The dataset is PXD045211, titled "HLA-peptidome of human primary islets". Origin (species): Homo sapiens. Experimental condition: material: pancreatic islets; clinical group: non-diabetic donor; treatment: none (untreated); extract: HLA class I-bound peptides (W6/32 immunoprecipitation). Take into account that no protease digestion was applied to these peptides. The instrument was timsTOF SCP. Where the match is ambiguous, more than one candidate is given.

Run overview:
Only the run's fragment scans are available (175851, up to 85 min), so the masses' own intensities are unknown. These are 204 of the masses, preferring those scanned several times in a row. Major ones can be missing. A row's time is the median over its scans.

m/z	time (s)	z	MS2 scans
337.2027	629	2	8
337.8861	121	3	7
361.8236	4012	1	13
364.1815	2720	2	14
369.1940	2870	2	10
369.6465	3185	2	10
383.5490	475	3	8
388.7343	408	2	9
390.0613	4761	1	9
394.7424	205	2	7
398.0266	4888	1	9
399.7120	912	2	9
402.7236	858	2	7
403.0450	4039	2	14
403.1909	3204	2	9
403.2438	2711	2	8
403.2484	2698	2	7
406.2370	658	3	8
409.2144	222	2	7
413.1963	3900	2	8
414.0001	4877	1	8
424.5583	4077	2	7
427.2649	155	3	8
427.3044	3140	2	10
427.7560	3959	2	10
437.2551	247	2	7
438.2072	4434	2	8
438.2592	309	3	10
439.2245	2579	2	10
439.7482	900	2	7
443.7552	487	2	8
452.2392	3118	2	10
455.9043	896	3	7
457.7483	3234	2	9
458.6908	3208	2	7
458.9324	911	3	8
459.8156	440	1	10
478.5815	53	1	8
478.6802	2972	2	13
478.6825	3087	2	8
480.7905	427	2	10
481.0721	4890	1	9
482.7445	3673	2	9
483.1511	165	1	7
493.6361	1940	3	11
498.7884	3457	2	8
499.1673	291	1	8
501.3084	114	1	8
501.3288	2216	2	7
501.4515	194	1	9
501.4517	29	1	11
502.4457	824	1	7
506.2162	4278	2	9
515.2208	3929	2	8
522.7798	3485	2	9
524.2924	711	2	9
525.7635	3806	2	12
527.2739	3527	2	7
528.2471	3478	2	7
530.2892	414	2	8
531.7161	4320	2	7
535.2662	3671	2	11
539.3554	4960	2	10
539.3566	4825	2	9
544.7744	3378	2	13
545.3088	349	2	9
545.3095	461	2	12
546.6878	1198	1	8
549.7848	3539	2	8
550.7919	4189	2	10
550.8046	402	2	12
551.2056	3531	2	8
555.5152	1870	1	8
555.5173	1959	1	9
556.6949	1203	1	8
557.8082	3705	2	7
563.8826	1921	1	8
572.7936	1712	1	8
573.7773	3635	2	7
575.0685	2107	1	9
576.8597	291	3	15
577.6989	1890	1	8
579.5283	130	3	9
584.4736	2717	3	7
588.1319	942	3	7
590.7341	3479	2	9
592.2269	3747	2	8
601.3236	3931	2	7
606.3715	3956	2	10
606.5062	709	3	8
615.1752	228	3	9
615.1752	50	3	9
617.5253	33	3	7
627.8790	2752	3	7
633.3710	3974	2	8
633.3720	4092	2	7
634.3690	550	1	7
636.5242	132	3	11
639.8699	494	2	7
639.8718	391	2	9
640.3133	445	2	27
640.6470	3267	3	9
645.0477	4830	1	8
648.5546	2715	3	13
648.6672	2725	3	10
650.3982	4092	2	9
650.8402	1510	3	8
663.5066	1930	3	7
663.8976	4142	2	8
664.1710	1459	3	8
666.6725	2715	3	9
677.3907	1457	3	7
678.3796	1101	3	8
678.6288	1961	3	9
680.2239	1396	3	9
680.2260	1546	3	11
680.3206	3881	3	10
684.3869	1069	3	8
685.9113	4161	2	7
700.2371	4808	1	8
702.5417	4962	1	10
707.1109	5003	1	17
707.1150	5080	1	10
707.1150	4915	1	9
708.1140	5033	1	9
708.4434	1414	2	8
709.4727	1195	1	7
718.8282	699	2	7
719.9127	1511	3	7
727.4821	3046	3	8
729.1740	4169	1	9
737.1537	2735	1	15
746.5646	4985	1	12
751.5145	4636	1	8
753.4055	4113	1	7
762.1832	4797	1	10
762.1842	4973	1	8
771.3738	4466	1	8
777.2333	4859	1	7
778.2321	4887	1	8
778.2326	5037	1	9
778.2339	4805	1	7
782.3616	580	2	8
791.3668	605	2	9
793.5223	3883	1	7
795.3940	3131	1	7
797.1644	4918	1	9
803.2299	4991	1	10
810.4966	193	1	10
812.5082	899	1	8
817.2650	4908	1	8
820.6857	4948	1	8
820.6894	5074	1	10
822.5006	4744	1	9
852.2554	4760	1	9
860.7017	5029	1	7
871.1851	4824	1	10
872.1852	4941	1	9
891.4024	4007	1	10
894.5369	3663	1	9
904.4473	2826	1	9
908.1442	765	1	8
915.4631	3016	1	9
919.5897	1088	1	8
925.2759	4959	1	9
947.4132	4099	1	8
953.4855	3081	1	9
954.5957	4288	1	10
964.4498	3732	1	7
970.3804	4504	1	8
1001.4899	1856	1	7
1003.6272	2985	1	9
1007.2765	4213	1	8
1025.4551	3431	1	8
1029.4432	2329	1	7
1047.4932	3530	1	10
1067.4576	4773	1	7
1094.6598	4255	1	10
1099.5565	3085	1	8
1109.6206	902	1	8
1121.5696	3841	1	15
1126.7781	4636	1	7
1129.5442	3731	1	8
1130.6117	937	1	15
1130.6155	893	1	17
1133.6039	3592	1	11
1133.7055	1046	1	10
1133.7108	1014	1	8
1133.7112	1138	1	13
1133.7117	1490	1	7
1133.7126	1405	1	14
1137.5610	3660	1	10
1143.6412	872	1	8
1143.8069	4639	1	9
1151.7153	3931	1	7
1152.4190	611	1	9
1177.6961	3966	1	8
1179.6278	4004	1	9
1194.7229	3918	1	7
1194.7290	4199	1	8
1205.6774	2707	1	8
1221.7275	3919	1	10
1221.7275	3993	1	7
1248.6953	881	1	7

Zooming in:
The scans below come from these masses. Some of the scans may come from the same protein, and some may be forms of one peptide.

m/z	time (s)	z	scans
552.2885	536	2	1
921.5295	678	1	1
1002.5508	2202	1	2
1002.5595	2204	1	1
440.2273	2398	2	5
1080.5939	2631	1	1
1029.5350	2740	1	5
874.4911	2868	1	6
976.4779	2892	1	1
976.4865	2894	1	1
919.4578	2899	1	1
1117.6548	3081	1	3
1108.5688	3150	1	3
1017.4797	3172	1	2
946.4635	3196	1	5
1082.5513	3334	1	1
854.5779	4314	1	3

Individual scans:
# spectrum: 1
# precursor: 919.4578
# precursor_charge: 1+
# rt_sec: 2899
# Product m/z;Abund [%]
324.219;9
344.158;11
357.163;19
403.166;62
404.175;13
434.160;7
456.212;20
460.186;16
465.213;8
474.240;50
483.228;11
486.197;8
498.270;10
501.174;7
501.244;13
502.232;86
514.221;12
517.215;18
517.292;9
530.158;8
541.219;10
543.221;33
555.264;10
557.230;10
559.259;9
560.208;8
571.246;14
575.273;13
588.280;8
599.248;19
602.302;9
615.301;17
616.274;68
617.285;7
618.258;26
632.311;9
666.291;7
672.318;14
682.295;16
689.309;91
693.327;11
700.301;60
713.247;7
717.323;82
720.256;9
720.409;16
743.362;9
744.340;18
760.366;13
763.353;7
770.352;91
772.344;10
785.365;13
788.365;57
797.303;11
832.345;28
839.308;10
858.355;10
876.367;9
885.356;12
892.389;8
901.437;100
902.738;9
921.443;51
Ion assignments: 403.166 [b4]; 404.175 [b4 isotope]; 460.186 [internal MDVN]; 474.240 [a5]; 502.232 [b5]; 517.292 [y5]; 588.280 [a6]; 599.248 [b6-17]; 615.301 [y6-17]; 616.274 [b6]; 617.285 [b6 isotope]; 632.311 [y6]; 700.301 [b7-17]; 717.323 [b7]; 760.366 [a8]; 763.353 [y7]; 770.352 [b8-18]; 788.365 [b8]; 901.437 [p-18]
ID: GVMDVNTAL
Probability correct: 95%
Protein: Small ribosomal subunit protein eS12 (RPS12, P25398)

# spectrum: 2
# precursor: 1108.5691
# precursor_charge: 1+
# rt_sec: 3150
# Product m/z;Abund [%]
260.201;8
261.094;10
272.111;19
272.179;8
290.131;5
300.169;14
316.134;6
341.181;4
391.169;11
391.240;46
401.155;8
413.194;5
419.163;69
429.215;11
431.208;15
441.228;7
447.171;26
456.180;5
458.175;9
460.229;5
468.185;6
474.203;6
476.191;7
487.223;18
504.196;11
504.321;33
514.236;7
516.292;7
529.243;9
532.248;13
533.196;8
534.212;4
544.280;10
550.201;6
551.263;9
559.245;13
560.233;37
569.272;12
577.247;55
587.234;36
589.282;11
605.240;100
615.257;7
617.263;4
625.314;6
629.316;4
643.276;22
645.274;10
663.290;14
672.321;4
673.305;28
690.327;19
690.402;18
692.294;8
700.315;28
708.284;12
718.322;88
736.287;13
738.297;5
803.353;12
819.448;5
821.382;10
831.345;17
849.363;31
Ion assignments: 260.201 [y2]; 261.094 [internal ME]; 272.179 [internal WI-28]; 300.169 [internal WI]; 316.134 [internal EW]; 391.169 [a4]; 391.240 [y3]; 401.155 [b4-18]; 419.163 [b4]; 429.215 [internal EWI]; 431.208 [internal WIM]; 447.171 [internal MEW]; 504.321 [y4]; 577.247 [a5]; 587.234 [b5-18]; 605.240 [b5]; 690.327 [a6]; 690.402 [y5]; 700.315 [b6-18]; 718.322 [b6]; 819.448 [y6]; 831.345 [b7-18]; 849.363 [b7]
ID: GTMEWIMIK
Probability correct: 99%
Protein: Ubiquinol-cytochrome c reductase complex assembly factor 5 (UQCC5, Q8WVI0)

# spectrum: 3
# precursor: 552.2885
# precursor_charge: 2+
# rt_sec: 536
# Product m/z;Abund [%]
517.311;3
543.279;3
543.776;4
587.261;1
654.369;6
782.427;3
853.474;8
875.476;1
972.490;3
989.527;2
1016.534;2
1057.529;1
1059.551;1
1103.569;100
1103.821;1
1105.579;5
Ion assignments: 517.311 [y4]; 543.279 [p-18^2]; 543.776 [p-17^2]; 587.261 [b5]; 654.369 [y5]; 782.427 [y6]; 853.474 [y7]; 972.490 [b8]; 1016.534 [y8]; 1103.569 [p]
ID: SYAQHTRQL
Probability correct: 99%
Protein: WD repeat and FYVE domain-containing protein 2 (WDFY2, Q96P53)

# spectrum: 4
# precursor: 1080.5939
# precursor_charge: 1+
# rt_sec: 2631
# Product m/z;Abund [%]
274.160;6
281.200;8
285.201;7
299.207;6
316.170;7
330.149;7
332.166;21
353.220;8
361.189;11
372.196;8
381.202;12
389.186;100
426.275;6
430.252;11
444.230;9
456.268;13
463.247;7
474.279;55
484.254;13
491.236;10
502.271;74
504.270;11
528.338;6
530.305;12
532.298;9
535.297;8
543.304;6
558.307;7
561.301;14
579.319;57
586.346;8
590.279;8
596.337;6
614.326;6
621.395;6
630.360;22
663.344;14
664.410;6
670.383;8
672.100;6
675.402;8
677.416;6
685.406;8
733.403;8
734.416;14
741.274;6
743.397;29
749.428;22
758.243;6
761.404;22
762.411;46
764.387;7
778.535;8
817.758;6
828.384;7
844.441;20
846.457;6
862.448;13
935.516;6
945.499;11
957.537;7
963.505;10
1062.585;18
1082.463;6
Ion assignments: 299.207 [internal GIK]; 332.166 [b3]; 361.189 [a4]; 389.186 [b4]; 430.252 [internal MGIK]; 474.279 [a5]; 484.254 [b5-18]; 502.271 [b5]; 561.301 [y5-18]; 579.319 [y5]; 630.360 [b6]; 733.403 [a7]; 743.397 [b7-18]; 749.428 [y7]; 761.404 [b7]; 844.441 [b8-18]; 862.448 [b8]; 935.516 [a9]; 945.499 [b9-18]; 963.505 [b9]; 1062.585 [p-18]
ID: SLMGIKMTTV
Probability correct: 99%
Protein: Ankyrin repeat domain-containing protein 17 (ANKRD17, O75179)

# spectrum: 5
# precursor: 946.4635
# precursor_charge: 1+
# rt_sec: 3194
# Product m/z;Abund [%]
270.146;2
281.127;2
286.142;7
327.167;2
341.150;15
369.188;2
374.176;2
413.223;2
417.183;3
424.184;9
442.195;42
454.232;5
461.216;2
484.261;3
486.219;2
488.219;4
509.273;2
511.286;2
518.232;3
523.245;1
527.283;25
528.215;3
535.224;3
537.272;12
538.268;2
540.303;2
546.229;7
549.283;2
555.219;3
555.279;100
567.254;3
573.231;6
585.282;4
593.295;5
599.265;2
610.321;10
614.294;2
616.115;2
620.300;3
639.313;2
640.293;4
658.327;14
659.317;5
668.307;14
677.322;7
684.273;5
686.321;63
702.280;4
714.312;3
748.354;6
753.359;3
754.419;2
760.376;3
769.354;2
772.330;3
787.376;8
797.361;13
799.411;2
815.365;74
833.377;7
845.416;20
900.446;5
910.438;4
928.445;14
Ion assignments: 270.146 [b3]; 286.142 [internal GDI]; 327.167 [b4]; 341.150 [internal PAGD]; 374.176 [y3-18]; 417.183 [internal GDIM]; 424.184 [b5-18]; 442.195 [b5]; 454.232 [internal PAGDI]; 527.283 [a6]; 537.272 [b6-18]; 538.268 [b6-18 isotope]; 555.279 [b6]; 620.300 [y5]; 658.327 [a7]; 659.317 [y6-18]; 668.307 [b7-18]; 677.322 [y6]; 686.321 [b7]; 748.354 [y7]; 787.376 [a8]; 797.361 [b8-18]; 815.365 [b8]; 845.416 [y8]; 928.445 [p-18]
ID: TPAGDIMEL
Probability correct: 99%
Protein: Host cell factor C1 regulator 1 (HCFC1R1, Q9NWW0)

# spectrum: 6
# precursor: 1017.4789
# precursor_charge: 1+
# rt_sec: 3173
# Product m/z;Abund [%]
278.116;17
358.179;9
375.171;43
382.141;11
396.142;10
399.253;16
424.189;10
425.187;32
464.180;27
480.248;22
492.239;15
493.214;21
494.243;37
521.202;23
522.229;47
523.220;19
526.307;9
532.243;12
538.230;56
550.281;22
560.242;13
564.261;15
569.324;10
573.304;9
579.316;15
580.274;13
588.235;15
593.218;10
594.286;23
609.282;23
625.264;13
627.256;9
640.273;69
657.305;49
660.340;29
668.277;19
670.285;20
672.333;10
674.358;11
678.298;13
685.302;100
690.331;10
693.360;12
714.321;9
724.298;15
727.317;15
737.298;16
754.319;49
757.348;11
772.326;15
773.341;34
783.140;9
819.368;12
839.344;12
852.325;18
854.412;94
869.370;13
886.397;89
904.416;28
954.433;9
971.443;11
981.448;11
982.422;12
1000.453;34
Ion assignments: 375.171 [internal PYN]; 424.189 [b3]; 425.187 [internal YNF]; 480.248 [y4]; 521.202 [b4-17]; 538.230 [b4]; 594.286 [y5]; 657.305 [a5]; 668.277 [b5-17]; 685.302 [b5]; 754.319 [b6-18]; 757.348 [y6]; 772.326 [b6]; 854.412 [y7]; 869.370 [b7-17]; 886.397 [b7]; 1000.453 [p-17]
ID: YPYNFSNL
Probability correct: 99%
Protein: Zinc finger and BTB domain-containing protein 4 (ZBTB4, Q9P1Z0)

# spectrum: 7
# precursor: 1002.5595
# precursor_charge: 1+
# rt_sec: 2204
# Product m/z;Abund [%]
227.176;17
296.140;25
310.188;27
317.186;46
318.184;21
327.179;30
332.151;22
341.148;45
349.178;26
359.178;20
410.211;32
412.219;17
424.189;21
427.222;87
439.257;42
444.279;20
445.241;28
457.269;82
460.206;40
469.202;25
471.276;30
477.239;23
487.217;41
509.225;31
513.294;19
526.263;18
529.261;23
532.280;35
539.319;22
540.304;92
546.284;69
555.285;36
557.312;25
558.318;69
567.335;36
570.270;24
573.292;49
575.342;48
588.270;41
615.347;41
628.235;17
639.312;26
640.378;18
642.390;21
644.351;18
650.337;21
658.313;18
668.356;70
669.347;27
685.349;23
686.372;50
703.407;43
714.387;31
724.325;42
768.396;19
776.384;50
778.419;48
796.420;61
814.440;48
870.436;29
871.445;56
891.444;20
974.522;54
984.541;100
Ion assignments: 227.176 [b2]; 317.186 [y3]; 318.184 [y3 isotope]; 332.151 [internal TET]; 439.257 [b4-18]; 445.241 [y4]; 457.269 [b4]; 460.206 [internal TETQ]; 487.217 [internal ETQQ]; 529.261 [y5-17]; 540.304 [b5-18]; 546.284 [y5]; 558.318 [b5]; 658.313 [y6-17]; 668.356 [b6-18]; 669.347 [b6-17]; 686.372 [b6]; 776.384 [y7]; 796.420 [b7-18]; 814.440 [b7]; 871.445 [b8]; 984.541 [p-18]
ID: ILTETQQGL
Probability correct: 99%
Protein: Ankyrin repeat domain-containing protein 17 (ANKRD17, O75179)

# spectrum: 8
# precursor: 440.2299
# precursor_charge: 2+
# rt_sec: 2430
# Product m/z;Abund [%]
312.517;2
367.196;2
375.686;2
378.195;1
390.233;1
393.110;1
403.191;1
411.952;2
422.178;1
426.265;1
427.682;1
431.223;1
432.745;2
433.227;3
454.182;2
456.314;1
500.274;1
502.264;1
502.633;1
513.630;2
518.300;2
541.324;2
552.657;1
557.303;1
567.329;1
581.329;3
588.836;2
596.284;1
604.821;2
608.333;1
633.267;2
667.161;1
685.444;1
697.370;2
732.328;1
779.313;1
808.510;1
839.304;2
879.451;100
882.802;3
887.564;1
Ion assignments: no assignments
ID: no reliable match

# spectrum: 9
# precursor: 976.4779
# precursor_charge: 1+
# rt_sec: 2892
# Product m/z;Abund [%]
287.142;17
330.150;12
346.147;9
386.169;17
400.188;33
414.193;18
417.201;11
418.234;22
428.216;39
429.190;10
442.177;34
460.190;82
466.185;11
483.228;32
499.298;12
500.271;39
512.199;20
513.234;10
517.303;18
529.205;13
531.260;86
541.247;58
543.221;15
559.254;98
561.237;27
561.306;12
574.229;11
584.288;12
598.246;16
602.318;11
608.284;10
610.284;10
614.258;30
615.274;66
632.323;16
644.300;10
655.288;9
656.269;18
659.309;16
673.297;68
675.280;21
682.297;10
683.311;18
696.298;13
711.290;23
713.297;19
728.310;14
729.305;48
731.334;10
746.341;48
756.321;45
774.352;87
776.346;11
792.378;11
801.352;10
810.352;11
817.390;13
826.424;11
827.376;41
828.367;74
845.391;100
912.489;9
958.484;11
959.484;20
Against scan 1, this peptide measures about 57.02 Da heavier. Shared peaks include scan 1's y5 and y6. Shifted by that mass: scan 1's b4 to 460.190 (b5 here), b5 to 559.254 (b6 here), b6 to 673.297 (b7 here), b7 to 774.352 (b8 here), b8 to 845.391 (b9 here).
Ion assignments: 287.142 [internal NTA]; 346.147 [internal VMD]; 418.234 [y4]; 442.177 [b5-18]; 460.190 [b5]; 499.298 [y5-18]; 500.271 [y5-17]; 517.303 [y5]; 531.260 [a6]; 541.247 [b6-18]; 559.254 [b6]; 632.323 [y6]; 655.288 [b7-18]; 656.269 [b7-17]; 673.297 [b7]; 746.341 [y7-17]; 774.352 [b8]; 817.390 [a9]; 827.376 [b9-18]; 828.367 [b9-17]; 845.391 [b9]; 958.484 [p-18]
ID: GGVMDVNTAL
Probability correct: 99%
Protein: Small ribosomal subunit protein eS12 (RPS12, P25398)

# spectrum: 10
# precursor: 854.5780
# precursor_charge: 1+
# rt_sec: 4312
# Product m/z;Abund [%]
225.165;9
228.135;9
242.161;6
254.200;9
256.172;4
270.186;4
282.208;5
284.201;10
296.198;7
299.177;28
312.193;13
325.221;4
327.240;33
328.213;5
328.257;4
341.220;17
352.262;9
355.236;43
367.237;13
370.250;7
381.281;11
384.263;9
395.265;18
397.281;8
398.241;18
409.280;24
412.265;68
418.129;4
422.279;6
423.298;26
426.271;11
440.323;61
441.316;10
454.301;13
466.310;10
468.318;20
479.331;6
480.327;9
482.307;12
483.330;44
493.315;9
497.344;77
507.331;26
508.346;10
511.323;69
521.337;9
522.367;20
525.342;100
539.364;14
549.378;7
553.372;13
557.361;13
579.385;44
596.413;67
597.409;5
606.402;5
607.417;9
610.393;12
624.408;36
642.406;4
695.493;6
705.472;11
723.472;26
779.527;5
Ion assignments: 228.135 [internal GLG]; 270.186 [internal LGV]; 284.201 [internal LLG]; 327.240 [a4]; 341.220 [internal LGLG]; 355.236 [b4]; 397.281 [internal LLGL]; 440.323 [a5]; 468.318 [b5]; 497.344 [a6]; 507.331 [b6-18]; 525.342 [b6]; 557.361 [y6]; 596.413 [a7]; 597.409 [a7 isotope]; 606.402 [b7-18]; 624.408 [b7]; 705.472 [b8-18]; 723.472 [b8]
ID: ALLGLGVVL
Probability correct: 95%
Protein: Phosphatidylethanolamine N-methyltransferase (PEMT, Q9UBM1)

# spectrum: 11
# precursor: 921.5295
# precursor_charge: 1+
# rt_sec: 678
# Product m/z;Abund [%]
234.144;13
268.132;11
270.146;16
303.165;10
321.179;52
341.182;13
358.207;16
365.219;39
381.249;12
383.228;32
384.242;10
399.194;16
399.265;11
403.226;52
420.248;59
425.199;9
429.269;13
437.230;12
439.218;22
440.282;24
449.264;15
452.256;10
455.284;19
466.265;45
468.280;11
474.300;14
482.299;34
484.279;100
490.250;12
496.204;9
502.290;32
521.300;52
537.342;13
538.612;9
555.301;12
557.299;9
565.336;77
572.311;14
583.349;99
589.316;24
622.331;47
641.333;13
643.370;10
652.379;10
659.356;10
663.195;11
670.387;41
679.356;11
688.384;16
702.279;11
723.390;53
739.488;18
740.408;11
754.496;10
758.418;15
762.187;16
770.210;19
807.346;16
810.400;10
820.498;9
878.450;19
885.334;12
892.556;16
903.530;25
Ion assignments: 234.144 [y2]; 303.165 [y3-18]; 321.179 [y3]; 383.228 [b4-18]; 403.226 [y4-17]; 420.248 [y4]; 474.300 [a5]; 484.279 [b5-18]; 502.290 [b5]; 521.300 [y5]; 583.349 [b6-18]; 622.331 [y6]; 670.387 [b7-18]; 688.384 [b7]; 723.390 [y7]; 903.530 [p-18]
ID: VVTTTVSSK
Probability correct: 99%
Protein: Ankyrin repeat domain-containing protein 17 (ANKRD17, O75179)

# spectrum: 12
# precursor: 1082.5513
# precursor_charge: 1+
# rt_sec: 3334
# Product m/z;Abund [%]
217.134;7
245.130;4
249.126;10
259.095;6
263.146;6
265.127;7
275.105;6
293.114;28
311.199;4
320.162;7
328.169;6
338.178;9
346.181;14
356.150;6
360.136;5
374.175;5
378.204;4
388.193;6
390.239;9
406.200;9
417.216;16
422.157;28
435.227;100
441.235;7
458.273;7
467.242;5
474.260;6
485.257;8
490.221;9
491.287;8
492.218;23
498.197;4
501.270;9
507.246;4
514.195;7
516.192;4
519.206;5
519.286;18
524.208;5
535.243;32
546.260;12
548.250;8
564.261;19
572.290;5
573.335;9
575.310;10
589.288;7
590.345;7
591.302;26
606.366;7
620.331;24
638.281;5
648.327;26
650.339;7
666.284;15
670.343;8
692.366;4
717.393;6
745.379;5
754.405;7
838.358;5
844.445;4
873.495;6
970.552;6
Ion assignments: 320.162 [y3-18]; 328.169 [internal PFT-18]; 338.178 [y3]; 346.181 [internal PFT]; 356.150 [internal EEP]; 374.175 [internal EPF]; 388.193 [internal LYE-18]; 390.239 [b3]; 406.200 [internal LYE]; 417.216 [y4-18]; 422.157 [internal YEE]; 435.227 [y4]; 491.287 [a4]; 501.270 [b4-18]; 519.206 [internal YEEP]; 519.286 [b4]; 535.243 [internal LYEE]; 546.260 [y5-18]; 564.261 [y5]; 620.331 [a5]; 648.327 [b5]; 717.393 [a6]; 745.379 [b6]; 838.358 [y7-18]
ID: LLYEEPFTA
Probability correct: 99%
Protein: Phosphatidylethanolamine N-methyltransferase (PEMT, Q9UBM1)

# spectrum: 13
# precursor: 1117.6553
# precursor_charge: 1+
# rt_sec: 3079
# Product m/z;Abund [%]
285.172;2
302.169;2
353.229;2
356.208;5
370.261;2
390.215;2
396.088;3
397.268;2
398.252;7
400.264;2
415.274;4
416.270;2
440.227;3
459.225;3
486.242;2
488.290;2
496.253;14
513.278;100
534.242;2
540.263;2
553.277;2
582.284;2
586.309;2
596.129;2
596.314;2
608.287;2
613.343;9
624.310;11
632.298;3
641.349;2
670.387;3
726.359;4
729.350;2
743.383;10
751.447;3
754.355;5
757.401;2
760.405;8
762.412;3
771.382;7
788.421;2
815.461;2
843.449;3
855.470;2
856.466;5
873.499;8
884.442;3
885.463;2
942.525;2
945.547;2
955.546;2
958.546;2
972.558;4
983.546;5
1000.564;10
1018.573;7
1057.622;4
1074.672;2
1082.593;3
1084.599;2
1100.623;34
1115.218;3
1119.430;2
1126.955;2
Ion assignments: 285.172 [b2]; 370.261 [a3]; 398.252 [b3]; 488.290 [internal QFLV]; 496.253 [b4-17]; 513.278 [b4]; 613.343 [a5]; 624.310 [b5-17]; 641.349 [b5]; 771.382 [b6-17]; 788.421 [b6]; 815.461 [y7-18]; 884.442 [b7-17]; 983.546 [b8-17]; 1000.564 [b8]; 1100.623 [p-17]
ID: RQIDQFLVV
Probability correct: 98%
Protein: Metastasis-associated protein MTA2 (MTA2, O94776) (or a close relative)

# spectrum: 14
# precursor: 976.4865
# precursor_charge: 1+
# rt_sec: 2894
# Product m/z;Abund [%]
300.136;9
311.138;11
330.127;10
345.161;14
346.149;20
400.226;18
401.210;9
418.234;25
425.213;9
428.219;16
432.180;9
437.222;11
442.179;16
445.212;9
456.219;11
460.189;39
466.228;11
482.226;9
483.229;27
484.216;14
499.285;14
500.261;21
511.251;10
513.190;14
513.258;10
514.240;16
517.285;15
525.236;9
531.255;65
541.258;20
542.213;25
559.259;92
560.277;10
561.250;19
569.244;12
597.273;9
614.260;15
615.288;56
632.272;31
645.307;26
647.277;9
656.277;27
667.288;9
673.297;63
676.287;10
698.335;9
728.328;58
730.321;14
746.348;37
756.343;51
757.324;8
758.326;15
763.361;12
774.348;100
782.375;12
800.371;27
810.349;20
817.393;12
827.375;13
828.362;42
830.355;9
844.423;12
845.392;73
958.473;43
The same precursor as scan 9 and at about the same time. Shared peaks include scan 9's b5, b6, b7, b8, b9 and y4.
Ion assignments: 345.161 [b4]; 346.149 [internal VMD]; 400.226 [y4-18]; 418.234 [y4]; 442.179 [b5-18]; 445.212 [internal VMDV]; 460.189 [b5]; 499.285 [y5-18]; 500.261 [y5-17]; 517.285 [y5]; 531.255 [a6]; 541.258 [b6-18]; 559.259 [b6]; 615.288 [y6-17]; 645.307 [a7]; 656.277 [b7-17]; 673.297 [b7]; 746.348 [y7-17]; 756.343 [b8-18]; 757.324 [b8-17]; 763.361 [y7]; 774.348 [b8]; 817.393 [a9]; 827.375 [b9-18]; 828.362 [b9-17]; 844.423 [y8-18]; 845.392 [b9]; 958.473 [p-18]
ID: GGVMDVNTAL
Probability correct: 99%
Protein: Small ribosomal subunit protein eS12 (RPS12, P25398)

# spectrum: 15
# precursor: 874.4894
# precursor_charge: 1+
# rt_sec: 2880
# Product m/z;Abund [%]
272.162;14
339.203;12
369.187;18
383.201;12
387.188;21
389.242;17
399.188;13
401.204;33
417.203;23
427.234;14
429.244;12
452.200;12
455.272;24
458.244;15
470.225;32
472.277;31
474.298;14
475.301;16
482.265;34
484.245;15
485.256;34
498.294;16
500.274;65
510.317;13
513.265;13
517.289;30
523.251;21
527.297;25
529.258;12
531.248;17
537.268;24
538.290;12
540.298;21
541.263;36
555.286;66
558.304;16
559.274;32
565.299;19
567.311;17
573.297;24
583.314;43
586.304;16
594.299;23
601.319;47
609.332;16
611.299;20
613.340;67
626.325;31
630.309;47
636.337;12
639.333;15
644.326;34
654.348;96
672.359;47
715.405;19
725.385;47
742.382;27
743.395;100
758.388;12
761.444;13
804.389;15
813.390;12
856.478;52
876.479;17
Ion assignments: 272.162 [b3]; 401.204 [b4]; 417.203 [internal SEVT]; 472.277 [a5]; 474.298 [y5]; 482.265 [b5-18]; 500.274 [b5]; 583.314 [b6-18]; 601.319 [b6]; 654.348 [b7-18]; 672.359 [b7]; 715.405 [a8]; 725.385 [b8-18]; 743.395 [b8]; 856.478 [p-18]
ID: ALSEVTAAL
Probability correct: 99%
Protein: Stromal interaction molecule 1 (STIM1, Q13586)

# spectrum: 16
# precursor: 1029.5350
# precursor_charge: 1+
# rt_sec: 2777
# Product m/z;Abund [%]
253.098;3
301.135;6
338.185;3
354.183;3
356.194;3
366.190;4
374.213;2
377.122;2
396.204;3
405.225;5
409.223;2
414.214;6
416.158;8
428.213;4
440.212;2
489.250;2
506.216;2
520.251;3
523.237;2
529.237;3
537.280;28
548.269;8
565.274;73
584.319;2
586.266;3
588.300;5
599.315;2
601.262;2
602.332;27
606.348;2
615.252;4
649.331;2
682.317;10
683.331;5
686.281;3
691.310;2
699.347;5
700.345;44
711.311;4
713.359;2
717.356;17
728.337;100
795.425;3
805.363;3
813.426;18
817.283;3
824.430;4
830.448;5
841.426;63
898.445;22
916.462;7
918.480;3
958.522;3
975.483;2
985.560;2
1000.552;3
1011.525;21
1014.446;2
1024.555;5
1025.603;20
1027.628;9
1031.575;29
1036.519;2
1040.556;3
Ion assignments: 253.098 [internal DH]; 301.135 [internal HY]; 414.214 [internal HYL]; 416.158 [internal DHY]; 428.213 [b4]; 529.237 [internal IDHY]; 537.280 [a5]; 565.274 [b5]; 602.332 [y5]; 699.347 [y6-18]; 700.345 [a6]; 711.311 [b6-17]; 717.356 [y6]; 728.337 [b6]; 813.426 [a7]; 830.448 [y7]; 841.426 [b7]; 898.445 [b8]; 958.522 [y8]; 1011.525 [p-18]
ID: AQIDHYLGL
Probability correct: 99%
Protein: Reticulon-4 (RTN4, Q9NQC3)

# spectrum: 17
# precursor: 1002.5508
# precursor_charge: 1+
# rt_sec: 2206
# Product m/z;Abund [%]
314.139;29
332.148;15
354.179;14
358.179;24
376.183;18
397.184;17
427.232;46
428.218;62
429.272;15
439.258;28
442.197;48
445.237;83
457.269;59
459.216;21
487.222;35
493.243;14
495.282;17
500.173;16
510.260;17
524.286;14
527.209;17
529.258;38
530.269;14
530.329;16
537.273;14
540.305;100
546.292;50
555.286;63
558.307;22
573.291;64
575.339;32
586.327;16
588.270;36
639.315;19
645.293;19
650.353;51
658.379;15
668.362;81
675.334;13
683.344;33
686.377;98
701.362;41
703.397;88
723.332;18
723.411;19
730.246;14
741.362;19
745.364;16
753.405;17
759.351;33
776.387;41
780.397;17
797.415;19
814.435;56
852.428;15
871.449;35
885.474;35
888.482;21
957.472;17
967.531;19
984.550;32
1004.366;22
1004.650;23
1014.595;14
The same precursor as scan 7 and at about the same time. Shared peaks include scan 7's b4, b6, b7, b8, y4, y5 and y7.
Ion assignments: 314.139 [internal TET-18]; 332.148 [internal TET]; 358.179 [internal TQQ]; 427.232 [y4-18]; 428.218 [y4-17]; 429.272 [a4]; 439.258 [b4-18]; 445.237 [y4]; 457.269 [b4]; 487.222 [internal ETQQ]; 529.258 [y5-17]; 530.269 [y5-17 isotope]; 540.305 [b5-18]; 546.292 [y5]; 658.379 [a6]; 668.362 [b6-18]; 675.334 [y6]; 686.377 [b6]; 759.351 [y7-17]; 776.387 [y7]; 797.415 [b7-17]; 814.435 [b7]; 871.449 [b8]; 984.550 [p-18]
ID: ILTETQQGL
Probability correct: 99%
Protein: Ankyrin repeat domain-containing protein 17 (ANKRD17, O75179)

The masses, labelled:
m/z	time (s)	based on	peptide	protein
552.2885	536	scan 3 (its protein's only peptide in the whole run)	SYAQHTRQL	WDFY2 (rests on one peptide)
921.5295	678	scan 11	VVTTTVSSK	ANKRD17
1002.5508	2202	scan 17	ILTETQQGL	ANKRD17
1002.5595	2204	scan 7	ILTETQQGL	ANKRD17
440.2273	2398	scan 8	unlabelled	-
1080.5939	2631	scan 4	SLMGIKMTTV	ANKRD17
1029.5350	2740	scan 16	AQIDHYLGL	RTN4
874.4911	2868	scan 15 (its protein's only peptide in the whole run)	ALSEVTAAL	STIM1 (rests on one peptide)
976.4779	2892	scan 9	GGVMDVNTAL	RPS12
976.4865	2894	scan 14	GGVMDVNTAL	RPS12
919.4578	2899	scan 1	GVMDVNTAL	RPS12
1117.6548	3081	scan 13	RQIDQFLVV	MTA2 (or a close relative)
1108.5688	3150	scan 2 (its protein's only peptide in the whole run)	GTMEWIMIK	UQCC5 (rests on one peptide)
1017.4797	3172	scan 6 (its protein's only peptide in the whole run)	YPYNFSNL	ZBTB4 (rests on one peptide)
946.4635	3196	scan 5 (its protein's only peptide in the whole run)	TPAGDIMEL	HCFC1R1 (rests on one peptide)
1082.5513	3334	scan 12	LLYEEPFTA	PEMT
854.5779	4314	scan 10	ALLGLGVVL	PEMT

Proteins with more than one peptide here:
- Scans 1, 9 and 14: 2 peptides of Small ribosomal subunit protein eS12 (RPS12, P25398). These scans cover residues 9-18 of its 132 residues.
- Scans 4, 7, 11 and 17: 3 peptides of Ankyrin repeat domain-containing protein 17 (ANKRD17, O75179). These scans cover residues 1002-1010, 1642-1650 and 1831-1840 of its 2603 residues.
- Scans 10 and 12: 2 peptides of Phosphatidylethanolamine N-methyltransferase (PEMT, Q9UBM1). These scans cover residues 95-103 and 177-185 of its 199 residues.